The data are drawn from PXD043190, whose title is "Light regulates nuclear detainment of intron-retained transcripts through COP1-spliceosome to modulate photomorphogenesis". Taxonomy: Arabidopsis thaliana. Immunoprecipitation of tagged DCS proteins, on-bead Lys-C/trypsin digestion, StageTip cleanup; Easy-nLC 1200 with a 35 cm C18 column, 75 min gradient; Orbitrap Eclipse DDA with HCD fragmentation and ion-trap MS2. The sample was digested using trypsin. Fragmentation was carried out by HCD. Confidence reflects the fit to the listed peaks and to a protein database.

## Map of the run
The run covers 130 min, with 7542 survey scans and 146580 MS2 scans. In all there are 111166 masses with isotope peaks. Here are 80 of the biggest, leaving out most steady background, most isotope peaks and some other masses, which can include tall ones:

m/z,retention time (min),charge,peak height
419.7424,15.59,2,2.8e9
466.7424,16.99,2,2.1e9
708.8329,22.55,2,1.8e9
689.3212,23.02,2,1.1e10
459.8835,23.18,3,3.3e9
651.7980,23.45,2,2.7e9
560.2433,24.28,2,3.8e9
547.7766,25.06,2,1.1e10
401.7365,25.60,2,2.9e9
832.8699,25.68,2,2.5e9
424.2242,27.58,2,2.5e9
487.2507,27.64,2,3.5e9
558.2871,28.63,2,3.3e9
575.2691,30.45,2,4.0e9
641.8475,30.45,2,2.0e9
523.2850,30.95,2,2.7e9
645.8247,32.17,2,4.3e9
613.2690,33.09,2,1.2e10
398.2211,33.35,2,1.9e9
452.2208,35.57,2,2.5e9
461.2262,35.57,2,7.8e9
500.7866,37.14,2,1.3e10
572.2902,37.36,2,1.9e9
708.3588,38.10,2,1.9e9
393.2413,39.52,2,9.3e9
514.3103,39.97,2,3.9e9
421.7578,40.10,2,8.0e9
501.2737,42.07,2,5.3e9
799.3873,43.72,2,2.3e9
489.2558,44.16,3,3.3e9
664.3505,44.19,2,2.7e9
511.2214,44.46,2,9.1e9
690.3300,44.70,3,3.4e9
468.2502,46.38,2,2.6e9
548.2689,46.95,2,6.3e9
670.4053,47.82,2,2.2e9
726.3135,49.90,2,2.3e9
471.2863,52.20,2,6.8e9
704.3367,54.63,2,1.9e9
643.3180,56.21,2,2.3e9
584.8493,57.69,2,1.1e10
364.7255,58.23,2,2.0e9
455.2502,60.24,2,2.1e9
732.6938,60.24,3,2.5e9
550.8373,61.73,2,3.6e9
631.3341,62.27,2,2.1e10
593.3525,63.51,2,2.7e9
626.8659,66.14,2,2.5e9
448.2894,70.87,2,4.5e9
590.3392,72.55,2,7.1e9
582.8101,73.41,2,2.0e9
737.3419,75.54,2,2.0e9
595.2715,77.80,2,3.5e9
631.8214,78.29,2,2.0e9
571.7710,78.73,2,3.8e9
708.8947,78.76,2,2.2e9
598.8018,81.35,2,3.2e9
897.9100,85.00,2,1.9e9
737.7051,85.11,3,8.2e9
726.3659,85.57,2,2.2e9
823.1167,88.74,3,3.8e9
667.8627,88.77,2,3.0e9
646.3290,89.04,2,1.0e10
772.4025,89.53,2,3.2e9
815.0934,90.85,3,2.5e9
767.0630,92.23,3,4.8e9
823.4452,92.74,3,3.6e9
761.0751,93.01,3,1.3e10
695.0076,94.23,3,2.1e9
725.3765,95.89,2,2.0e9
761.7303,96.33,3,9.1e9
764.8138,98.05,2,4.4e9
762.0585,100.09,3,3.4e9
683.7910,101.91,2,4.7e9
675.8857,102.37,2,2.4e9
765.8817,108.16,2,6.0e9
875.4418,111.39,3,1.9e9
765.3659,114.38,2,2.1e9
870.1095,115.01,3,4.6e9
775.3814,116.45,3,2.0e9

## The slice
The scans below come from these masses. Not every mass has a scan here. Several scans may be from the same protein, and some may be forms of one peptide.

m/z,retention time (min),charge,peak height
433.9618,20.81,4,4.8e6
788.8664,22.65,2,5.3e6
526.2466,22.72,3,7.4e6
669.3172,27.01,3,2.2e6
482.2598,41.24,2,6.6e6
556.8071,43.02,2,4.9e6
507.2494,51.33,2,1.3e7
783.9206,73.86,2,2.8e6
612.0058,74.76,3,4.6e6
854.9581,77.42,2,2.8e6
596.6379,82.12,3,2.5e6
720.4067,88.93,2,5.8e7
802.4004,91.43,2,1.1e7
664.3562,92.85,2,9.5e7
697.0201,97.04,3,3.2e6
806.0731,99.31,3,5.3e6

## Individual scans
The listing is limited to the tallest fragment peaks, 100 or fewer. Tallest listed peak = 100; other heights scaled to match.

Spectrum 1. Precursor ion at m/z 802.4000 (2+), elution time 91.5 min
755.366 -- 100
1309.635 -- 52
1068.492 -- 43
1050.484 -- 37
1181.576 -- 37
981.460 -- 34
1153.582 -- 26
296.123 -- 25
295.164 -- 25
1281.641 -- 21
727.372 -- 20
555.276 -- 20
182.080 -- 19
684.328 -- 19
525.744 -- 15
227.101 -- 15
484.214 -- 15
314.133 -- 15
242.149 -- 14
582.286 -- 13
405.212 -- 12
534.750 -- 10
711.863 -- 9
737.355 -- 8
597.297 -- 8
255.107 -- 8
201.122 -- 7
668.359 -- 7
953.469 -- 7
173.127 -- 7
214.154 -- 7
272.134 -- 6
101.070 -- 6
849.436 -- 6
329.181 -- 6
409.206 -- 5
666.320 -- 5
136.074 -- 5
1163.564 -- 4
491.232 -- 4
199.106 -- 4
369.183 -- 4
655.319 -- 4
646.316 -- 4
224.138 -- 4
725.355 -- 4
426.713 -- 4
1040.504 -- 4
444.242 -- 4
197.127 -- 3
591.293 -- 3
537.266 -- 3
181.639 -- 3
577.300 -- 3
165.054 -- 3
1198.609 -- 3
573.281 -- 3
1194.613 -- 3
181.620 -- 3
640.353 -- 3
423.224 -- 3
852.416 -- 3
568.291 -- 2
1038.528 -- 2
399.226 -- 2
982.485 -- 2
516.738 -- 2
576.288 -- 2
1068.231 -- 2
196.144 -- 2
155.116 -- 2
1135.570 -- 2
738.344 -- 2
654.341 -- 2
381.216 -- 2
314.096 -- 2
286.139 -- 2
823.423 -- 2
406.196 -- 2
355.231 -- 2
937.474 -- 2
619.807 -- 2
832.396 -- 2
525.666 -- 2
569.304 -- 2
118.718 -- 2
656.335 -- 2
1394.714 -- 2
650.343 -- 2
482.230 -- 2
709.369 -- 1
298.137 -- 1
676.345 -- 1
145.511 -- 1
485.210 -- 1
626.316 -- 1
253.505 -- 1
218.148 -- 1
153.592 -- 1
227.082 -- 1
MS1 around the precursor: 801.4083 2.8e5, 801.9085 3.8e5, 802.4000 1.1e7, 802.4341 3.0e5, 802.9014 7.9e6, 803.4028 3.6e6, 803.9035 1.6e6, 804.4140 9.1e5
Plausible peptides:
* DRPDLSAPESLQLY, 0.99
Assignments: 101.070 -> Q immonium, 136.074 -> Y immonium, 173.127 -> int(LS-CO), 182.080 -> y1, 199.106 -> int(PE-CO), 201.122 -> int(LS), 214.154 -> int(LQ-CO), 227.101 -> int(PE), 242.149 -> int(LQ), 255.107 -> b2-NH3, 272.134 -> b2, 295.164 -> y2, 296.123 -> int(PES-H2O), 298.137 -> int(APE), 314.133 -> int(PES), 329.181 -> int(SLQ), 355.231 -> int(LQL), 369.183 -> b3, 405.212 -> y3-H2O, 406.196 -> y3-NH3, 423.224 -> y3, 426.713 -> b8 2+, 482.230 -> b9-H2O 2+, 484.214 -> b4, 491.232 -> b9 2+, 525.744 -> b10-H2O 2+, 534.750 -> b10 2+, 555.276 -> int(PESLQ), 569.304 -> a5, 582.286 -> b11-H2O 2+, 591.293 -> b11 2+, 597.297 -> b5, 646.316 -> b12-H2O 2+, 655.319 -> b12 2+, 656.335 -> a6, 666.320 -> b6-H2O, 668.359 -> int(PESLQL), 684.328 -> b6, 711.863 -> b13 2+, 727.372 -> a7, 737.355 -> b7-H2O, 738.344 -> b7-NH3, 755.366 -> b7, 849.436 -> y7, 852.416 -> b8, 953.469 -> a9, 981.460 -> b9, 1040.504 -> a10, 1050.484 -> b10-H2O, 1068.492 -> b10, 1153.582 -> a11, 1163.564 -> b11-H2O, 1181.576 -> b11, 1281.641 -> a12, 1309.635 -> b12

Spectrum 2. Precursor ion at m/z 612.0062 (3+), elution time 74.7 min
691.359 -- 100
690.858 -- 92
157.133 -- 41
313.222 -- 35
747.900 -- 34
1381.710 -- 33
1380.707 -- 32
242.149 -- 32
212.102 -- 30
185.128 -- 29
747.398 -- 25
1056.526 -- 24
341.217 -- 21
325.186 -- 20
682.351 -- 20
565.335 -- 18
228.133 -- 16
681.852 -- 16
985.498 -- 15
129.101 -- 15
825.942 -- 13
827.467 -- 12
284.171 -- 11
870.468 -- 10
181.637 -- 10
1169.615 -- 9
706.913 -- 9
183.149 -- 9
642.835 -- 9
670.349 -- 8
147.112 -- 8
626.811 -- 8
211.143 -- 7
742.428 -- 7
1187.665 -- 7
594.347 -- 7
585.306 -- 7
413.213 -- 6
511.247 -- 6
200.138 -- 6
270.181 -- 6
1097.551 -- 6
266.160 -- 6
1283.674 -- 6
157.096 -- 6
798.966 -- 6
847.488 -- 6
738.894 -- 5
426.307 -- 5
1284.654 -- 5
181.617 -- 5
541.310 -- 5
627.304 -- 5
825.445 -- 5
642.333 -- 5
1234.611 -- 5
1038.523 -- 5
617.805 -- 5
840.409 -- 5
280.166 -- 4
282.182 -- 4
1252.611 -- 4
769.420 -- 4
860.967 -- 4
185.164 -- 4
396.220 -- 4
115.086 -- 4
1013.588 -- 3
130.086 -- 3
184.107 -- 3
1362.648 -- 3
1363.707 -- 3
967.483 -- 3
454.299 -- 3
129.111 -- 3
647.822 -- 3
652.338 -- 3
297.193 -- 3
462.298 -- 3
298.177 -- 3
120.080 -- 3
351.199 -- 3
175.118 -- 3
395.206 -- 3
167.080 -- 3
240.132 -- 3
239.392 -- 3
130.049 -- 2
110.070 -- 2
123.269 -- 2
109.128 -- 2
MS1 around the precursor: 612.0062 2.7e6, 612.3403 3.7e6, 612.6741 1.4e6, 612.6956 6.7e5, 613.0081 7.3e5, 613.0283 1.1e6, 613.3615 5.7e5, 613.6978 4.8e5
Plausible peptides:
* LAGVIPNLADTVEKEHK, 0.99
Assignments: 110.070 -> H immonium, 129.101 -> y1-H2O, 130.086 -> y1-NH3, 147.112 -> y1, 157.096 -> int(GV), 157.133 -> a2, 183.149 -> int(IP-CO), 184.107 -> int(PN-CO), 185.128 -> b2, 200.138 -> int(NL-CO), 211.143 -> int(IP), 212.102 -> int(PN), 228.133 -> int(NL), 242.149 -> b3, 266.160 -> y2-H2O, 270.181 -> int(GVI), 284.171 -> y2, 313.222 -> a4, 325.186 -> int(IPN), 341.217 -> b4, 395.206 -> y3-H2O, 396.220 -> int(PNLA), 413.213 -> y3, 426.307 -> a5, 454.299 -> b5, 511.247 -> int(PNLAD), 541.310 -> y4, 585.306 -> y10 2+, 642.333 -> y11 2+, 652.338 -> y5-H2O, 670.349 -> y5, 681.852 -> y12-H2O 2+, 682.351 -> y12-NH3 2+, 690.858 -> y12 2+, 691.359 -> y12 2+ 13C, 738.894 -> y13-NH3 2+, 747.398 -> y13 2+, 747.900 -> y13 2+ 13C, 769.420 -> y6, 825.445 -> y15 2+, 860.967 -> y16 2+, 870.468 -> y7, 967.483 -> y8-H2O, 985.498 -> y8, 1038.523 -> y9-H2O, 1056.526 -> y9, 1169.615 -> y10, 1380.707 -> y12, 1381.710 -> y12 13C

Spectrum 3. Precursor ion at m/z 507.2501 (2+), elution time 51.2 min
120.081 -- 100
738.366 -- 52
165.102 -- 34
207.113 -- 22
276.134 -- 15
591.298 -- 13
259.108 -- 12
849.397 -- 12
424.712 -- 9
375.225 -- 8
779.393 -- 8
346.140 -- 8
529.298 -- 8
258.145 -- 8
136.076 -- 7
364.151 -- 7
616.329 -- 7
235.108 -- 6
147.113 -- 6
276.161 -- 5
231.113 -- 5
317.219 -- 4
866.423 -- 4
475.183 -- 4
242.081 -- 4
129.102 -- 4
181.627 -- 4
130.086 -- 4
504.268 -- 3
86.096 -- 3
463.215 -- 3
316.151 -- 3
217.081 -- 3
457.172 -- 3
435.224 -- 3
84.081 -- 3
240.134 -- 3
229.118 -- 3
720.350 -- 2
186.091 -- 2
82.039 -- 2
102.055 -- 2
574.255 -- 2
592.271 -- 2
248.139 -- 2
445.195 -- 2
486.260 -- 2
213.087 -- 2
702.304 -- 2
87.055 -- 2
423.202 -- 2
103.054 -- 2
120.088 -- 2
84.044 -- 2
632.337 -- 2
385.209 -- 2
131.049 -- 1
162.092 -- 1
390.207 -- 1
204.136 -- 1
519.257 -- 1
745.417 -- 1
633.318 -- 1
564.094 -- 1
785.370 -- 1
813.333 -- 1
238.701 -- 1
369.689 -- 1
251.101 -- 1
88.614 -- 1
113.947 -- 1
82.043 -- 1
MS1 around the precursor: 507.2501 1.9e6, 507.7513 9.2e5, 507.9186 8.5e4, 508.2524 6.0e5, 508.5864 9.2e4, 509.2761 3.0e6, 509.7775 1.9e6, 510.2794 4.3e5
Plausible peptides:
* FQFSEVEK, 0.99
Assignments: 84.044 -> E-H2O immonium, 84.081 -> K-NH3 immonium, 102.055 -> E immonium, 120.081 -> F immonium, 129.102 -> y1-H2O, 130.086 -> y1-NH3, 147.113 -> y1, 207.113 -> int(FS-CO), 217.081 -> int(SE), 229.118 -> int(EV), 235.108 -> int(FS), 248.139 -> a2, 258.145 -> y2-H2O, 259.108 -> b2-NH3, 276.134 -> b2, 316.151 -> int(SEV), 346.140 -> int(FSE-H2O), 364.151 -> int(FSE), 369.689 -> y6 2+, 375.225 -> y3, 423.202 -> b3, 424.712 -> y7-H2O 2+, 445.195 -> int(SEVE), 463.215 -> int(FSEV), 486.260 -> y4-H2O, 504.268 -> y4, 591.298 -> y5, 720.350 -> y6-H2O, 738.366 -> y6, 849.397 -> y7-NH3, 866.423 -> y7

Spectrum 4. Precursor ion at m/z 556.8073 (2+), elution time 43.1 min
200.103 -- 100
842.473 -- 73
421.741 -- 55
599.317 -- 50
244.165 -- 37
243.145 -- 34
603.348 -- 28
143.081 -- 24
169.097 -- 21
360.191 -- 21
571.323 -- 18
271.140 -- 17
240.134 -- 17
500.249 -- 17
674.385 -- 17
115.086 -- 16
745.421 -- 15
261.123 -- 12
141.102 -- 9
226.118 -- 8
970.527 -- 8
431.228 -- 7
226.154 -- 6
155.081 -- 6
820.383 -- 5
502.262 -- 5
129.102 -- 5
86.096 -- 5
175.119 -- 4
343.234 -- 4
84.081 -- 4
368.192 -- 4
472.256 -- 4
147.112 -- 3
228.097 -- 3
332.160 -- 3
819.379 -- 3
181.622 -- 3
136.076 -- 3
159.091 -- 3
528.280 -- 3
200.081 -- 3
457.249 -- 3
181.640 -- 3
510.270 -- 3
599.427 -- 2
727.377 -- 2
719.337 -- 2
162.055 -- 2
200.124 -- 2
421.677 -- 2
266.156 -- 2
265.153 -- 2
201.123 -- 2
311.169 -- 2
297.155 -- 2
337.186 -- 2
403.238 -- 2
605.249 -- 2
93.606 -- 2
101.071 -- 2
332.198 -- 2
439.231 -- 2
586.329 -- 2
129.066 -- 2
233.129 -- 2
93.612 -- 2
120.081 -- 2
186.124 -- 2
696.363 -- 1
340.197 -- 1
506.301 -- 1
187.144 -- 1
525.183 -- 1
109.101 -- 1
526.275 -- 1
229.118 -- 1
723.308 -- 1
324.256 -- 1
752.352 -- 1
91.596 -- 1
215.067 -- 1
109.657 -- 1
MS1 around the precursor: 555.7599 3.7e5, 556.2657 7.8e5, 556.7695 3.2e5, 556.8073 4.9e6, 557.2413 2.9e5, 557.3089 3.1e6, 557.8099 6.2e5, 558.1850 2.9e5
Plausible peptides:
* AAGAPAAPYVPK, 0.99
Assignments: 84.081 -> K-NH3 immonium, 101.071 -> int(AG-CO), 115.086 -> a2, 129.066 -> int(AG), 129.102 -> y1-H2O, 136.076 -> Y immonium, 141.102 -> int(AP-CO), 143.081 -> b2, 147.112 -> y1, 169.097 -> int(AP), 200.103 -> b3, 226.118 -> int(GAP), 226.154 -> y2-H2O, 233.129 -> int(PY-CO), 240.134 -> int(APA), 243.145 -> a4, 244.165 -> y2, 261.123 -> int(PY), 271.140 -> b4, 297.155 -> int(AGAP), 311.169 -> int(APAA), 332.160 -> int(APY), 337.186 -> int(PAAP), 340.197 -> a5, 343.234 -> y3, 360.191 -> int(PYV), 368.192 -> b5, 421.741 -> y8 2+, 431.228 -> int(APYV), 439.231 -> b6, 500.249 -> int(PAAPY), 506.301 -> y4, 510.270 -> b7, 599.317 -> int(PAAPYV), 603.348 -> y5, 674.385 -> y6, 745.421 -> y7, 842.473 -> y8, 970.527 -> y10

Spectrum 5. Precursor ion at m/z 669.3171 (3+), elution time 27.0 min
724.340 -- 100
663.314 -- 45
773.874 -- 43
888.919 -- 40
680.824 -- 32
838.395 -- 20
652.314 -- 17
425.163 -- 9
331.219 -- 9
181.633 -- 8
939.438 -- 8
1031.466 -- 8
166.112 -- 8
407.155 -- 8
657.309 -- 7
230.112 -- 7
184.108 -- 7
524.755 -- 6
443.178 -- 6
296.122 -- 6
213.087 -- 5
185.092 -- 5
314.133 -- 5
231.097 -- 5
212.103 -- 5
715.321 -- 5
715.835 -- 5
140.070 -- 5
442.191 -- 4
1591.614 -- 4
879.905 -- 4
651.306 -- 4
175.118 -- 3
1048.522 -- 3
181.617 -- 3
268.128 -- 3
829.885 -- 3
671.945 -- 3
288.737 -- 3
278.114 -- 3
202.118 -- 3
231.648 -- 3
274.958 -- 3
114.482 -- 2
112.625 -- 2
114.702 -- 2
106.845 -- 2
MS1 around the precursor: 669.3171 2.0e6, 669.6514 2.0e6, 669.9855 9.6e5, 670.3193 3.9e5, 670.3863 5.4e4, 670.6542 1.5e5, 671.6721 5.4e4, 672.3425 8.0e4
Plausible peptides:
* QTTEVSGPSAPTSSETDRR, 0.99
Assignments: 166.112 -> y2 2+, 175.118 -> y1, 185.092 -> int(PS), 202.118 -> a2, 212.103 -> b2-H2O, 213.087 -> b2-NH3, 230.112 -> b2, 231.097 -> int(TE), 314.133 -> b3-NH3, 331.219 -> y2, 442.191 -> b4-H2O, 443.178 -> b4-NH3, 524.755 -> y9 2+, 652.314 -> y12 2+, 663.314 -> prec-H2O 3+, 680.824 -> y13 2+, 715.835 -> y14-NH3 2+, 724.340 -> y14 2+, 773.874 -> y15 2+, 829.885 -> y16-NH3 2+, 838.395 -> y16 2+, 879.905 -> y17-H2O 2+, 888.919 -> y17 2+, 939.438 -> y18 2+, 1031.466 -> y9-NH3

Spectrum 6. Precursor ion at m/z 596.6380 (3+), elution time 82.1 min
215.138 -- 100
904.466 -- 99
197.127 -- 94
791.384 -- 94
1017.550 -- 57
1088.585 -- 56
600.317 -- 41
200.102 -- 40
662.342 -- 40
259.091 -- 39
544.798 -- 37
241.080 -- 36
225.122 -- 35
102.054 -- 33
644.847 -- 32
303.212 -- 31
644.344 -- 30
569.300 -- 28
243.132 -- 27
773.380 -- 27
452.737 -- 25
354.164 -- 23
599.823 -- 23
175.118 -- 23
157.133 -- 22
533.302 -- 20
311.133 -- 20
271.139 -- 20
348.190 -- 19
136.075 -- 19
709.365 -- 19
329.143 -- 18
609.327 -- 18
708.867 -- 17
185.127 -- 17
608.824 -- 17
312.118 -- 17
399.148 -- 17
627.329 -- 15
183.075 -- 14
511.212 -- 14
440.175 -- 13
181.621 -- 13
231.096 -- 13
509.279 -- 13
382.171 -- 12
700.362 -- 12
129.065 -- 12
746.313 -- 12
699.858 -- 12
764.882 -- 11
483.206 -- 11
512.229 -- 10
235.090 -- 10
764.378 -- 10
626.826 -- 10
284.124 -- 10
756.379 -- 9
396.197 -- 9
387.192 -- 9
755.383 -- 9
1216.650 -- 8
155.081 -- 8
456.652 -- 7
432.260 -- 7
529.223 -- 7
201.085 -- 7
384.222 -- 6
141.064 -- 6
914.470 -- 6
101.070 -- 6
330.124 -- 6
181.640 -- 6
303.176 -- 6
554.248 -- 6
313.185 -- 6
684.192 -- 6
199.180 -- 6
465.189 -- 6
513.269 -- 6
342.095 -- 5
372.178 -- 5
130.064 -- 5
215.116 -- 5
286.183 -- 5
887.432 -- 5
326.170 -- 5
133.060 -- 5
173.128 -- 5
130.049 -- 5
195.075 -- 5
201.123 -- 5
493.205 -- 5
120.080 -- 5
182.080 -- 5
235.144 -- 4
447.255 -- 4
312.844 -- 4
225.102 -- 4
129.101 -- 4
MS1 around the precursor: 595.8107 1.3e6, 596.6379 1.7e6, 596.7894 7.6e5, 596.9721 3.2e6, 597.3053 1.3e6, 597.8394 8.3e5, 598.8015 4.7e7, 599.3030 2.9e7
Plausible peptides:
* ELEEAQALLEETEKR, 0.99
Assignments: 101.070 -> Q immonium, 102.054 -> a1, 157.133 -> int(AL-CO), 175.118 -> y1, 183.075 -> int(EA-H2O), 185.127 -> int(AL), 200.102 -> int(AQ), 201.085 -> int(EA), 215.138 -> a2, 225.122 -> b2-H2O, 231.096 -> int(ET), 241.080 -> int(EE-H2O), 243.132 -> b2, 259.091 -> int(EE), 271.139 -> int(AQA), 286.183 -> y2-NH3, 303.212 -> y2, 311.133 -> int(EAQ-H2O), 313.185 -> int(QAL), 329.143 -> int(EAQ), 354.164 -> b3-H2O, 372.178 -> b3, 384.222 -> int(AQAL), 387.192 -> y6-H2O 2+, 396.197 -> y6 2+, 452.737 -> y7 2+, 483.206 -> b4-H2O, 509.279 -> y8 2+, 533.302 -> y4, 544.798 -> y9 2+, 599.823 -> y10-H2O 2+, 600.317 -> y10-NH3 2+, 608.824 -> y10 2+, 609.327 -> y10 2+ 13C, 644.344 -> y11 2+, 644.847 -> y11 2+ 13C, 662.342 -> y5, 699.858 -> y12-H2O 2+, 700.362 -> y12-H2O 2+ 13C, 708.867 -> y12 2+, 709.365 -> y12 2+ 13C, 764.378 -> y13-H2O 2+, 764.882 -> y13-H2O 2+ 13C, 773.380 -> y13 2+, 791.384 -> y6, 904.466 -> y7, 1017.550 -> y8, 1088.585 -> y9, 1216.650 -> y10

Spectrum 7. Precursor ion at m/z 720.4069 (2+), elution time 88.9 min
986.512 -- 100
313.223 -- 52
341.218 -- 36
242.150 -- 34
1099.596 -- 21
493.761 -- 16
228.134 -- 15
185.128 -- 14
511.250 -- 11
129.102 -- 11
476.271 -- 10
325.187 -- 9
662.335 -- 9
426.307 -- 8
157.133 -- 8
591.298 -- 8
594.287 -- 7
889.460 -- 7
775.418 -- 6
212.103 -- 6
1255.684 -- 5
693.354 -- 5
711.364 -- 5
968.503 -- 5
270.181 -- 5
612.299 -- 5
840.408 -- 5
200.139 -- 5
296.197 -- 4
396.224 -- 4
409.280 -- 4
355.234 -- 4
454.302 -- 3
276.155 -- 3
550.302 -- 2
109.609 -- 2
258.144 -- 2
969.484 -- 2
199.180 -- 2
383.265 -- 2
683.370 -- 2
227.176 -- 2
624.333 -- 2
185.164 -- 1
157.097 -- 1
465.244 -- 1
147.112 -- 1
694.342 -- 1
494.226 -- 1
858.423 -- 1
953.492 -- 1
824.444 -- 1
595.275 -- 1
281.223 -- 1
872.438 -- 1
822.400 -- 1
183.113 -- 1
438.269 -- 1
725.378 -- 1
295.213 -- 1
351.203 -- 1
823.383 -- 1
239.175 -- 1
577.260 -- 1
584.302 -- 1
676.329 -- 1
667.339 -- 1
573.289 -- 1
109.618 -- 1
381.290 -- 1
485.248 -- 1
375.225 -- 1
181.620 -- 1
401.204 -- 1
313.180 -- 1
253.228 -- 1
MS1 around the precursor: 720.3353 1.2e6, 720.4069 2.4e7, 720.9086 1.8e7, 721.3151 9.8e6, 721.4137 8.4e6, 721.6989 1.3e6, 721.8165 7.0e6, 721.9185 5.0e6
Relative to scan 2, the neutral mass is about 394.20 Da lighter. The peaks in common include scan 2's b2, b3, b4, b5 and y1. Moved by the same mass: that scan's y5 to 276.155 (y2 here), y6 to 375.225 (y3 here), y7 to 476.271 (y4 here), y8 to 591.298 (y5 here), y9 to 662.335 (y6 here).
Plausible peptides:
* LAGVIPNLADTVEK, 0.99
Assignments: 129.102 -> y1-H2O, 147.112 -> y1, 157.097 -> int(GV), 157.133 -> a2, 185.128 -> b2, 200.139 -> int(NL-CO), 212.103 -> int(PN), 228.134 -> int(NL), 242.150 -> b3, 258.144 -> y2-H2O, 270.181 -> int(GVI), 276.155 -> y2, 313.223 -> a4, 325.187 -> int(IPN), 341.218 -> b4, 375.225 -> y3, 396.224 -> int(PNLA), 401.204 -> int(LADT), 426.307 -> a5, 438.269 -> int(IPNL), 454.302 -> b5, 476.271 -> y4, 485.248 -> y9-NH3 2+, 493.761 -> y9 2+, 511.250 -> int(PNLAD), 550.302 -> y10 2+, 573.289 -> y5-H2O, 591.298 -> y5, 612.299 -> int(PNLADT), 662.335 -> y6, 775.418 -> y7, 872.438 -> y8-NH3, 889.460 -> y8, 968.503 -> y9-H2O, 969.484 -> y9-NH3, 986.512 -> y9, 1099.596 -> y10, 1255.684 -> y12

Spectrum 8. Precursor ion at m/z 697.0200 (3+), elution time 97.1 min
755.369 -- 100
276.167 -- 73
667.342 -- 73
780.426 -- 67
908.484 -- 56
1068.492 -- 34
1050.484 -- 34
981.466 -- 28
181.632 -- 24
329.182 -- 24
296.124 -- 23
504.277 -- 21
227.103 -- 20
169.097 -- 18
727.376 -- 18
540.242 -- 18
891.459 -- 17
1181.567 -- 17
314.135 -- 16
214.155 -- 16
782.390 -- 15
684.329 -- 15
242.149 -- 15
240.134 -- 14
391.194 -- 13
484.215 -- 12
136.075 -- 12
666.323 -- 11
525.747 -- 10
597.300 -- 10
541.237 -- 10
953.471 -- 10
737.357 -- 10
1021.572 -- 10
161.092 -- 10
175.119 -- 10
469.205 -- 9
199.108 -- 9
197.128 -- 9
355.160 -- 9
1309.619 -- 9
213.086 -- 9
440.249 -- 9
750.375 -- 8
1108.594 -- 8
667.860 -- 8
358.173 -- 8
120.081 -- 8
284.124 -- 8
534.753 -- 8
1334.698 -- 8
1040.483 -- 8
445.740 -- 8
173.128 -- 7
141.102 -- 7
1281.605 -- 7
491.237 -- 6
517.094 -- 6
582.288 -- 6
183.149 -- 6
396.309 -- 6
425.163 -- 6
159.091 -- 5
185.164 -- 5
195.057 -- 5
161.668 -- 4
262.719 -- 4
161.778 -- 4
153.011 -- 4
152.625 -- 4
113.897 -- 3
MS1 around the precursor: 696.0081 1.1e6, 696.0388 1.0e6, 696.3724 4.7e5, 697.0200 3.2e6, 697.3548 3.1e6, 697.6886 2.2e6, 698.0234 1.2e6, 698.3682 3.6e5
Compared with scan 1, the neutral mass is about 485.25 Da heavier. The peaks in common include scan 1's b4, b5, b6, b7, b9, b9 2+, b10 and b10 2+. Shifted by that mass: that scan's y1 to 667.342 (y5 here), y2 to 780.426 (y6 here), y3 to 908.484 (y7 here), y7 to 1334.698 (y11 here).
Plausible peptides:
* DRPDLSAPESLQLYLDTR, 0.99
Assignments: 136.075 -> Y immonium, 141.102 -> int(AP-CO), 169.097 -> int(AP), 175.119 -> y1, 199.108 -> int(PE-CO), 213.086 -> int(PD), 214.155 -> int(LQ-CO), 227.103 -> int(PE), 242.149 -> int(LQ), 276.167 -> y2, 296.124 -> int(PES-H2O), 314.135 -> int(PES), 329.182 -> int(SLQ), 391.194 -> y3, 445.740 -> y7-H2O 2+, 484.215 -> b4, 491.237 -> b9 2+, 504.277 -> y4, 525.747 -> b10-H2O 2+, 534.753 -> b10 2+, 582.288 -> b11-H2O 2+, 597.300 -> b5, 666.323 -> b6-H2O, 667.342 -> y5, 684.329 -> b6, 727.376 -> a7, 737.357 -> b7-H2O, 755.369 -> b7, 780.426 -> y6, 891.459 -> y7-NH3, 908.484 -> y7, 953.471 -> a9, 981.466 -> b9, 1021.572 -> y8, 1050.484 -> b10-H2O, 1068.492 -> b10, 1108.594 -> y9, 1334.698 -> y11

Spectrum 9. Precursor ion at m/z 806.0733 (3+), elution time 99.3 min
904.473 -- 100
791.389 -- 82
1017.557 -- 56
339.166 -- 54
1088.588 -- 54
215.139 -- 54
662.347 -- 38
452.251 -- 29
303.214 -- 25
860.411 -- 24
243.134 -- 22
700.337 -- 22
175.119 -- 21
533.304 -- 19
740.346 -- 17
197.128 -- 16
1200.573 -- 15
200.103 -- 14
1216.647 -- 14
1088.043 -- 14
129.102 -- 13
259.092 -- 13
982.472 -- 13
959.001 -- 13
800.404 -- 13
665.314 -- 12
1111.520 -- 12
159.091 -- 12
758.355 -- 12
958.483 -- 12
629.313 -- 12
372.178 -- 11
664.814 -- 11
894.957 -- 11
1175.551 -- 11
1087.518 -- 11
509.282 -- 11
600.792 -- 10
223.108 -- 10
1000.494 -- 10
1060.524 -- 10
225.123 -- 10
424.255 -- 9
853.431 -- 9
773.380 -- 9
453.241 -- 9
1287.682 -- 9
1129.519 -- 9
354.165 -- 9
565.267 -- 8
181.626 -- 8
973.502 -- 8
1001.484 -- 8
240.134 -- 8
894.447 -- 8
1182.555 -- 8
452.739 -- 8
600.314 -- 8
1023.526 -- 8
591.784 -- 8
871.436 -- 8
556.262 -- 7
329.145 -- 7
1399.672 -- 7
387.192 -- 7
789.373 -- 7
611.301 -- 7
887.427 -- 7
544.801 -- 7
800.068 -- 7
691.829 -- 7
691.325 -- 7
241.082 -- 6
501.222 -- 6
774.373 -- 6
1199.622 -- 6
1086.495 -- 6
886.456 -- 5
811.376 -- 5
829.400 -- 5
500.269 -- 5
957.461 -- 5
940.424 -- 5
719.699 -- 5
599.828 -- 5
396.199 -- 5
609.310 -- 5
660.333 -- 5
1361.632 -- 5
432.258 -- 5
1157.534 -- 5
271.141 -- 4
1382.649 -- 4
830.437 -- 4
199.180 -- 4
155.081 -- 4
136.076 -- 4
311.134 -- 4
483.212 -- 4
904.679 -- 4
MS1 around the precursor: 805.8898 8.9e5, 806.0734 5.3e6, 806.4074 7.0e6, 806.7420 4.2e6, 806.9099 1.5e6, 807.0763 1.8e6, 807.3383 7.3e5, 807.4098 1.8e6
Against scan 6, this peptide measures about 628.31 Da heavier. Shared peaks include scan 6's y6 2+, y7, y7 2+, y8, y8 2+, y9, y9 2+ and y10.
Plausible peptides:
* EIEEKELEEAQALLEETEKR, 0.99
Assignments: 175.119 -> y1, 200.103 -> int(AQ), 215.139 -> a2, 225.123 -> b2-H2O, 241.082 -> int(EE-H2O), 243.134 -> b2, 259.092 -> int(EE), 271.141 -> int(AQA), 303.214 -> y2, 311.134 -> int(EAQ-H2O), 329.145 -> int(EAQ), 354.165 -> b3-H2O, 372.178 -> b3, 387.192 -> y6-H2O 2+, 396.199 -> y6 2+, 432.258 -> y3, 452.739 -> y7 2+, 453.241 -> y7 2+ 13C, 483.212 -> b4-H2O, 500.269 -> int(IEEK), 501.222 -> b4, 509.282 -> y8 2+, 533.304 -> y4, 544.801 -> y9 2+, 556.262 -> b9-H2O 2+, 565.267 -> b9 2+, 591.784 -> b10-H2O 2+, 599.828 -> y10-H2O 2+, 600.314 -> y10-NH3 2+, 600.792 -> b10 2+, 611.301 -> b5-H2O, 629.313 -> b5, 662.347 -> y5, 664.814 -> b11 2+, 665.314 -> b11 2+ 13C, 691.325 -> b12-H2O 2+, 691.829 -> b12-H2O 2+ 13C, 700.337 -> b12 2+, 740.346 -> b6-H2O, 758.355 -> b6, 791.389 -> y6, 800.068 -> prec-H2O 3+, 800.404 -> prec-NH3 3+, 853.431 -> b7-H2O, 871.436 -> b7, 886.456 -> y7-H2O, 894.447 -> y15 2+, 904.473 -> y7, 982.472 -> b8-H2O, 1000.494 -> b8, 1017.557 -> y8, 1088.588 -> y9, 1111.520 -> b9-H2O, 1129.519 -> b9, 1182.555 -> b10-H2O, 1199.622 -> y10-NH3, 1200.573 -> b10, 1216.647 -> y10, 1287.682 -> y11, 1399.672 -> b12

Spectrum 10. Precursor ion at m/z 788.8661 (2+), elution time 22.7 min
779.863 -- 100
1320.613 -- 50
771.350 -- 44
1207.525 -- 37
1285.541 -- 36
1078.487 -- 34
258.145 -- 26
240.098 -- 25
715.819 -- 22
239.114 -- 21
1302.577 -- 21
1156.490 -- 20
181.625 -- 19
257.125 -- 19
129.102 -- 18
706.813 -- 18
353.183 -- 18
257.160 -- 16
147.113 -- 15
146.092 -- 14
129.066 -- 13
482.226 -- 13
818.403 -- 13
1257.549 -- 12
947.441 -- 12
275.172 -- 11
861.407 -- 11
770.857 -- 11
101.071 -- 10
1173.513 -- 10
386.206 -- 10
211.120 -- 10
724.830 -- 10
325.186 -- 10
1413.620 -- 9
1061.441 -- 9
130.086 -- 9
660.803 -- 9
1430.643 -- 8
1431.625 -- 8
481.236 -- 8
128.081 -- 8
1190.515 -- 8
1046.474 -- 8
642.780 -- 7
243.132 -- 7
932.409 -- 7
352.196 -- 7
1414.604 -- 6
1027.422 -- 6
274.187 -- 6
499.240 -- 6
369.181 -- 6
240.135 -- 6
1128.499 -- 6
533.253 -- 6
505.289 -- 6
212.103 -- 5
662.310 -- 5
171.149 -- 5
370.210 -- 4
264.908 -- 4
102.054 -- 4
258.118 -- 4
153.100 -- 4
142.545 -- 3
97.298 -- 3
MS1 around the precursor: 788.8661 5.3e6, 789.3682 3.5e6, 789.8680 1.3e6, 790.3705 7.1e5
Plausible peptides:
* QQLEMEREEEQK, 0.99
Assignments: 101.071 -> a1, 102.054 -> E immonium, 129.102 -> y1-H2O, 130.086 -> y1-NH3, 147.113 -> y1, 239.114 -> b2-H2O, 240.098 -> b2-NH3, 243.132 -> int(LE), 257.125 -> b2, 257.160 -> y2-H2O, 258.145 -> y2-NH3, 275.172 -> y2, 352.196 -> b3-H2O, 353.183 -> b3-NH3, 370.210 -> b3, 386.206 -> y3-H2O, 481.236 -> b4-H2O, 482.226 -> b4-NH3, 533.253 -> y4, 642.780 -> b10-H2O 2+, 660.803 -> y10 2+, 662.310 -> y5, 706.813 -> b11-H2O 2+, 715.819 -> b11 2+, 724.830 -> y11 2+, 779.863 -> prec-H2O 2+, 818.403 -> y6, 947.441 -> y7, 1061.441 -> y8-NH3, 1078.487 -> y8, 1156.490 -> b9-NH3, 1173.513 -> b9, 1190.515 -> y9-NH3, 1207.525 -> y9, 1285.541 -> b10-NH3, 1302.577 -> b10, 1320.613 -> y10, 1413.620 -> b11-NH3, 1430.643 -> b11, 1431.625 -> y11-NH3

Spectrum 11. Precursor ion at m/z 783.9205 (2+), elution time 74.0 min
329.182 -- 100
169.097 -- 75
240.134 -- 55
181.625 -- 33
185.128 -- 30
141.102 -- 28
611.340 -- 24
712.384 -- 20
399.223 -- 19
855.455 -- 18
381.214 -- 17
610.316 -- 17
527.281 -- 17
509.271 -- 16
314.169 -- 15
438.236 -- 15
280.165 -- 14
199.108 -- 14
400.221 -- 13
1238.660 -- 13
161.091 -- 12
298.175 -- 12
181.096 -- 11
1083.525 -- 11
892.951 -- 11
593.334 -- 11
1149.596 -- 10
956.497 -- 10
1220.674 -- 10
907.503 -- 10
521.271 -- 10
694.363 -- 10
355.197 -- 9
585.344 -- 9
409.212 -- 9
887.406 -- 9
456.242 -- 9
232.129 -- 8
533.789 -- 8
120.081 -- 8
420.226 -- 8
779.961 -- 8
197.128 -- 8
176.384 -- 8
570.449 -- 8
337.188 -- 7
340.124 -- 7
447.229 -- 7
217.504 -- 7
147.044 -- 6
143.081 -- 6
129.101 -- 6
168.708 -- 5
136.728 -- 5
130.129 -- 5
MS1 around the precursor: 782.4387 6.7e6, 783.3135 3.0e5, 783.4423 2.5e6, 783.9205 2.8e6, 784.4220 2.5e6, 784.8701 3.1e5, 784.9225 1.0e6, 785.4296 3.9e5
Plausible peptides:
* LAEPTVTPVGTTAPAAA, 0.99
Assignments: 143.081 -> y2-H2O, 161.091 -> y2, 185.128 -> b2, 232.129 -> y3, 240.134 -> int(APA), 280.165 -> int(PTV-H2O), 298.175 -> int(PTV), 314.169 -> b3, 329.182 -> y4, 355.197 -> int(TPVG), 399.223 -> int(PTVT), 400.221 -> y5, 456.242 -> int(PVGTT), 527.281 -> int(PVGTTA), 593.334 -> b6-H2O, 611.340 -> b6, 712.384 -> b7, 855.455 -> y10, 956.497 -> y11, 1149.596 -> b12-H2O, 1238.660 -> b13

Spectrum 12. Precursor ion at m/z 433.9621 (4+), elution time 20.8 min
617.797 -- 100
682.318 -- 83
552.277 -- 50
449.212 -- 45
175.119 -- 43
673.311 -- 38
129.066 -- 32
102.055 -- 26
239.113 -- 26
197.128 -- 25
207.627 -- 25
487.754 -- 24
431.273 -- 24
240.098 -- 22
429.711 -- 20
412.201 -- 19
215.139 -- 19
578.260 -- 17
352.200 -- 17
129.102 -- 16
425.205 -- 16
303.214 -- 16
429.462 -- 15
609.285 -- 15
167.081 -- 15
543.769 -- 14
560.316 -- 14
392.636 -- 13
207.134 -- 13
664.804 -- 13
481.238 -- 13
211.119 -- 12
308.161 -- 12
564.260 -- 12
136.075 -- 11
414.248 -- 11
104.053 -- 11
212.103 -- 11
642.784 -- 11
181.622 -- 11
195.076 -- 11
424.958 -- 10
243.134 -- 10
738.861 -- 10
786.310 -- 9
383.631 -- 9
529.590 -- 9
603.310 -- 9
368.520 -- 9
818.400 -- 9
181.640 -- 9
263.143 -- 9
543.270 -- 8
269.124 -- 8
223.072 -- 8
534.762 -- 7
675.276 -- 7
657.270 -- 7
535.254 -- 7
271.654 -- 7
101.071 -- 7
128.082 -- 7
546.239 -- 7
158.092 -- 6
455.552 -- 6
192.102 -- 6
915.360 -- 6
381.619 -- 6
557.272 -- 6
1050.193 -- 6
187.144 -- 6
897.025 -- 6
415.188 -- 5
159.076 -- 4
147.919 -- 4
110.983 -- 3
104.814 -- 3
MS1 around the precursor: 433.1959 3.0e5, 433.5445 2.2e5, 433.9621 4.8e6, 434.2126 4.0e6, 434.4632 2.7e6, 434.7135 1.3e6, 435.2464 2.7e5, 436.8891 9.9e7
Compared with scan 10, this peptide measures about 156.10 Da heavier. Moved by the same mass, divided by the ion's charge: that scan's y1 to 303.214 (y2 here), y2 to 431.273 (y3 here), y5 to 818.400 (y6 here), y10 2+ to 738.861 (y11 2+ here).
Plausible peptides:
* QQLEMEREEEQKR, 0.99
Assignments: 101.071 -> a1, 102.055 -> E immonium, 104.053 -> M immonium, 158.092 -> y1-NH3, 175.119 -> y1, 207.627 -> y3-NH3 2+, 215.139 -> int(LE-CO), 239.113 -> b2-H2O, 240.098 -> b2-NH3, 243.134 -> int(LE), 271.654 -> y4-H2O 2+, 303.214 -> y2, 352.200 -> b3-H2O, 368.520 -> y8 3+, 412.201 -> y9 3+, 414.248 -> y3-NH3, 429.462 -> prec-H2O 4+, 429.711 -> prec-NH3 4+, 431.273 -> y3, 481.238 -> b4-H2O, 487.754 -> y7 2+, 543.270 -> y8-H2O 2+, 543.769 -> y8-NH3 2+, 546.239 -> int(EMER), 552.277 -> y8 2+, 560.316 -> y4, 578.260 -> b9-H2O 2+, 609.285 -> y9-NH3 2+, 617.797 -> y9 2+, 642.784 -> b10-H2O 2+, 673.311 -> y10-H2O 2+, 682.318 -> y10 2+, 738.861 -> y11 2+, 818.400 -> y6

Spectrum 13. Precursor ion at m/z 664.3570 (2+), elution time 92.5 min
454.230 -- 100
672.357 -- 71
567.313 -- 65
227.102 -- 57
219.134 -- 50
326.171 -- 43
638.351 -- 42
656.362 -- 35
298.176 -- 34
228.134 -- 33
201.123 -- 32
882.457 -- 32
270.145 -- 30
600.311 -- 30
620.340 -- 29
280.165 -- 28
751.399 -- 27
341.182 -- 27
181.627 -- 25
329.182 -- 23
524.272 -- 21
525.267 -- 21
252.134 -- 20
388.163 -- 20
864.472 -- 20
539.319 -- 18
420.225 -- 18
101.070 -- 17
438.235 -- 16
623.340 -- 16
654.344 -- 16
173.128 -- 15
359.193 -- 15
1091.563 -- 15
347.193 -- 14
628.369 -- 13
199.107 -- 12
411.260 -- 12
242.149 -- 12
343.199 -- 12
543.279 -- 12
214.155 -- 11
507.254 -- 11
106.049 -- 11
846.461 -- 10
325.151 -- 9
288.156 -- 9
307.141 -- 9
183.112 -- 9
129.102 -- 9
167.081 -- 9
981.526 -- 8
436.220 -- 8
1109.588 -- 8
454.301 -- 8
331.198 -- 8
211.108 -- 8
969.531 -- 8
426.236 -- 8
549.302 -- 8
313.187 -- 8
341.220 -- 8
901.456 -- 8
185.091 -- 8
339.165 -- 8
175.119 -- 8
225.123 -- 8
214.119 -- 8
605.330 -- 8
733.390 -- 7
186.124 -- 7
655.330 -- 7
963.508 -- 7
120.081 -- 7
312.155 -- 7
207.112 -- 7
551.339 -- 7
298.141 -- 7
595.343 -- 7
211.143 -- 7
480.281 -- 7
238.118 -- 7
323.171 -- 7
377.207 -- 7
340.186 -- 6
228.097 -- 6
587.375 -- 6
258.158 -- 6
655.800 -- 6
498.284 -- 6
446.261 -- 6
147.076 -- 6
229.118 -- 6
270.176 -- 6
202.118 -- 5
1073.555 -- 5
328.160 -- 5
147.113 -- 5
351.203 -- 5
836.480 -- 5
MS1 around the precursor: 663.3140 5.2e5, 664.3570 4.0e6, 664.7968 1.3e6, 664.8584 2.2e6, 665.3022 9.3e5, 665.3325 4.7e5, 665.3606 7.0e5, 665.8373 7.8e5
Plausible peptides:
* LSSAPSLPEVQLS, 0.99
Assignments: 101.070 -> Q immonium, 106.049 -> y1, 173.128 -> a2, 183.112 -> b2-H2O, 201.123 -> b2, 219.134 -> y2, 270.145 -> b3-H2O, 280.165 -> int(PSL-H2O), 288.156 -> b3, 298.176 -> int(PSL), 326.171 -> int(PEV), 329.182 -> y3-H2O, 331.198 -> a4, 340.186 -> int(LPE), 341.182 -> b4-H2O, 341.220 -> int(VQL), 347.193 -> y3, 359.193 -> b4, 438.235 -> b5-H2O, 446.261 -> y4, 454.230 -> int(PEVQ), 524.272 -> int(PSLPE), 525.267 -> b6-H2O, 543.279 -> b6, 567.313 -> int(PEVQL), 623.340 -> int(PSLPEV), 628.369 -> a7, 638.351 -> b7-H2O, 654.344 -> y6-H2O, 655.330 -> y6-NH3, 656.362 -> b7, 672.357 -> y6, 882.457 -> b9, 963.508 -> b10-H2O, 969.531 -> y9, 981.526 -> b10, 1109.588 -> b11

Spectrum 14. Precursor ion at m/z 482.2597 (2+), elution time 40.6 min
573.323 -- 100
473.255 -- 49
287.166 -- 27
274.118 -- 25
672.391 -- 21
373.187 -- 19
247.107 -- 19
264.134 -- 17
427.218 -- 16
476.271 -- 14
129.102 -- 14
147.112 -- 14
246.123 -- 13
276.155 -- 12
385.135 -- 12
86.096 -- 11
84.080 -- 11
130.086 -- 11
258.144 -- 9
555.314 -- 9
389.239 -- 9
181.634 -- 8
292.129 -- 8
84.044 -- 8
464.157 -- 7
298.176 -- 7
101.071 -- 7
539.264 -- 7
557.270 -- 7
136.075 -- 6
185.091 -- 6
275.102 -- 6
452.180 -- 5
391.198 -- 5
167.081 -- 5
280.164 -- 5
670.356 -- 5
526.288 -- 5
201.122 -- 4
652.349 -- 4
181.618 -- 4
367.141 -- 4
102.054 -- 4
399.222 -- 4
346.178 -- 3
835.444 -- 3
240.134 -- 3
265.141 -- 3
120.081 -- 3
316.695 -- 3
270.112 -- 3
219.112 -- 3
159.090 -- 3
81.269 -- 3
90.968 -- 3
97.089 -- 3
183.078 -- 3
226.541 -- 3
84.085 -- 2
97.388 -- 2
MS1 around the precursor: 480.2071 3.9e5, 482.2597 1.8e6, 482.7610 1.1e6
Plausible peptides:
* QYVPSLEK, 0.99
Assignments: 84.044 -> E-H2O immonium, 84.080 -> K-NH3 immonium, 86.096 -> L/I immonium, 101.071 -> a1, 102.054 -> E immonium, 129.102 -> y1-H2O, 130.086 -> y1-NH3, 136.075 -> Y immonium, 147.112 -> y1, 167.081 -> int(PS-H2O), 185.091 -> int(PS), 201.122 -> int(SL), 258.144 -> y2-H2O, 264.134 -> a2, 274.118 -> b2-H2O, 275.102 -> b2-NH3, 276.155 -> y2, 280.164 -> int(PSL-H2O), 287.166 -> y5 2+, 292.129 -> b2, 298.176 -> int(PSL), 373.187 -> b3-H2O, 389.239 -> y3, 391.198 -> b3, 427.218 -> int(PSLE), 473.255 -> prec-H2O 2+, 476.271 -> y4, 555.314 -> y5-H2O, 557.270 -> b5-H2O, 573.323 -> y5, 670.356 -> b6-H2O, 672.391 -> y6

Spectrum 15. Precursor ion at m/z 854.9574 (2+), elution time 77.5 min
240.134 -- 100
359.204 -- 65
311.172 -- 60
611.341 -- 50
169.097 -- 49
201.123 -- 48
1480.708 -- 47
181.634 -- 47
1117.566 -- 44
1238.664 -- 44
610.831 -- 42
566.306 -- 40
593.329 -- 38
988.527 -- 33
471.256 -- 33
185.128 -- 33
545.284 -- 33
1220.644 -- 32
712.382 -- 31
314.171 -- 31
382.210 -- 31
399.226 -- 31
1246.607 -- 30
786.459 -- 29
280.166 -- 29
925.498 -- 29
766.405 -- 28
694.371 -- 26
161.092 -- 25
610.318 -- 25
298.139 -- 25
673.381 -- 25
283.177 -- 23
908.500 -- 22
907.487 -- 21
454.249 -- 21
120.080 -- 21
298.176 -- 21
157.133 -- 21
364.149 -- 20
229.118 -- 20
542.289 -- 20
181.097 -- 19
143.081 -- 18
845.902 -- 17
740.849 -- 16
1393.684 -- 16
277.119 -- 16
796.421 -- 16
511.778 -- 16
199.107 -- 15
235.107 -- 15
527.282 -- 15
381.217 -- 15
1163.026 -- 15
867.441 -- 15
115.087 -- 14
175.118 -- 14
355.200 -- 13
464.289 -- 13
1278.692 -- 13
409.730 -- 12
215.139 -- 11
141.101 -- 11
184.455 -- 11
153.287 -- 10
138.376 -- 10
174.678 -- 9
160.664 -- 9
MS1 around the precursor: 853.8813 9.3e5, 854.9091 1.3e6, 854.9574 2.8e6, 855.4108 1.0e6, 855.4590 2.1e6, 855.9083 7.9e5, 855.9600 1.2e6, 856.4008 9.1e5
Against scan 11, this peptide measures about 142.07 Da heavier. Recurring here: scan 11's b2, b3, b6, b7, b13 and y2. Shifted by that mass: scan 11's y4 to 471.256 (y6 here), y5 to 542.289 (y7 here).
Plausible peptides:
* LAEPTVTPVGTTAPAAAAA, 0.90
Assignments: 143.081 -> y2-H2O, 157.133 -> a2, 161.092 -> y2, 185.128 -> b2, 240.134 -> int(APA), 280.166 -> int(PTV-H2O), 298.139 -> int(AEP), 298.176 -> int(PTV), 311.172 -> int(APAA), 314.171 -> b3, 355.200 -> int(TPVG), 382.210 -> int(PAAAA), 399.226 -> int(PTVT), 471.256 -> y6, 527.282 -> int(PVGTTA), 542.289 -> y7, 593.329 -> b6-H2O, 611.341 -> b6, 694.371 -> b7-H2O, 712.382 -> b7, 908.500 -> b9, 1220.644 -> b13-H2O, 1238.664 -> b13

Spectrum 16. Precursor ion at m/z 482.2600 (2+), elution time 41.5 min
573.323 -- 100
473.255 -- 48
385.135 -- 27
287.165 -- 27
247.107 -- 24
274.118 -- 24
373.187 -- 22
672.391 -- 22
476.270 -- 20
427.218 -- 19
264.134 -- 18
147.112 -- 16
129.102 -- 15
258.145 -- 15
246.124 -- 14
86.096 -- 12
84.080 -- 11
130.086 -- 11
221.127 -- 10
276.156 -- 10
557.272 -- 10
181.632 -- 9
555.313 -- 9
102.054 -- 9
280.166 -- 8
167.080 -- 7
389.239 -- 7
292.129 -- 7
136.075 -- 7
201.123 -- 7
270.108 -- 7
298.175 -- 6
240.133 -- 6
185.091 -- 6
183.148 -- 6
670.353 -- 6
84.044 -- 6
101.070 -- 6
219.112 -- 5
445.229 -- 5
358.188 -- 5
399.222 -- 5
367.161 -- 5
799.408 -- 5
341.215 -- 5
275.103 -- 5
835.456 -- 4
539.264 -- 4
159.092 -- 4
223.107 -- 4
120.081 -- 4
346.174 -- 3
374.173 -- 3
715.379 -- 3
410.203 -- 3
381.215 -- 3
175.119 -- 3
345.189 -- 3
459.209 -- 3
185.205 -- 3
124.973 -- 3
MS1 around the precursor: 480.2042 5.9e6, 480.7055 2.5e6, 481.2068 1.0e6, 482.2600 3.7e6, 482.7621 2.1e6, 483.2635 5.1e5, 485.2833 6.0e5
Same precursor as scan 14. Recurring here: scan 14's b2, y1, y2, y3, y4, y5, y5 2+ and y6.
Plausible peptides:
* QYVPSLEK, 0.99
Assignments: 84.044 -> E-H2O immonium, 84.080 -> K-NH3 immonium, 86.096 -> L/I immonium, 101.070 -> a1, 102.054 -> E immonium, 129.102 -> y1-H2O, 130.086 -> y1-NH3, 136.075 -> Y immonium, 147.112 -> y1, 167.080 -> int(PS-H2O), 185.091 -> int(PS), 201.123 -> int(SL), 258.145 -> y2-H2O, 264.134 -> a2, 274.118 -> b2-H2O, 275.103 -> b2-NH3, 276.156 -> y2, 280.166 -> int(PSL-H2O), 287.165 -> y5 2+, 292.129 -> b2, 298.175 -> int(PSL), 373.187 -> b3-H2O, 374.173 -> b3-NH3, 389.239 -> y3, 427.218 -> int(PSLE), 473.255 -> prec-H2O 2+, 476.270 -> y4, 555.313 -> y5-H2O, 557.272 -> b5-H2O, 573.323 -> y5, 670.353 -> b6-H2O, 672.391 -> y6, 835.456 -> y7

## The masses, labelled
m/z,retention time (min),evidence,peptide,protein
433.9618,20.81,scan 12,QQLEMEREEEQKR,TIF3A1
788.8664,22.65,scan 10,QQLEMEREEEQK,TIF3A1
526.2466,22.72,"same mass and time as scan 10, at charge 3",QQLEMEREEEQK,TIF3A1
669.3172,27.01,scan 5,QTTEVSGPSAPTSSETDRR,TIF3A1
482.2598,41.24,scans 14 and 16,QYVPSLEK,TIF3A1
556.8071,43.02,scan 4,AAGAPAAPYVPK,TIF3A1
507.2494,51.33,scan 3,FQFSEVEK,TIF3A1
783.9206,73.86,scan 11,LAEPTVTPVGTTAPAAA,TIF3A1
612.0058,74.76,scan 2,LAGVIPNLADTVEKEHK,TIF3A1
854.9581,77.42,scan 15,LAEPTVTPVGTTAPAAAAA,TIF3A1
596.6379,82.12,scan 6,ELEEAQALLEETEKR,TIF3A1
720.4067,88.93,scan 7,LAGVIPNLADTVEK,TIF3A1
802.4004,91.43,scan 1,DRPDLSAPESLQLY,TIF3A1
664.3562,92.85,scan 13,LSSAPSLPEVQLS,TIF3A1
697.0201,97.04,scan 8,DRPDLSAPESLQLYLDTR,TIF3A1
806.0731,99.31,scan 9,EIEEKELEEAQALLEETEKR,TIF3A1

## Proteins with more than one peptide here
- Scans 1, 2, 3, 4, 5, 6, 7, 8, 9, 10, 11, 12, 13, 14, 15 and 16: 15 peptides of Eukaryotic translation initiation factor 3 subunit A (TIF3A1, Q9LD55). These scans cover residues 217-234, 428-448, 477-484, 546-562, 581-593, 623-642, 869-899 and 903-921 of its 987 residues.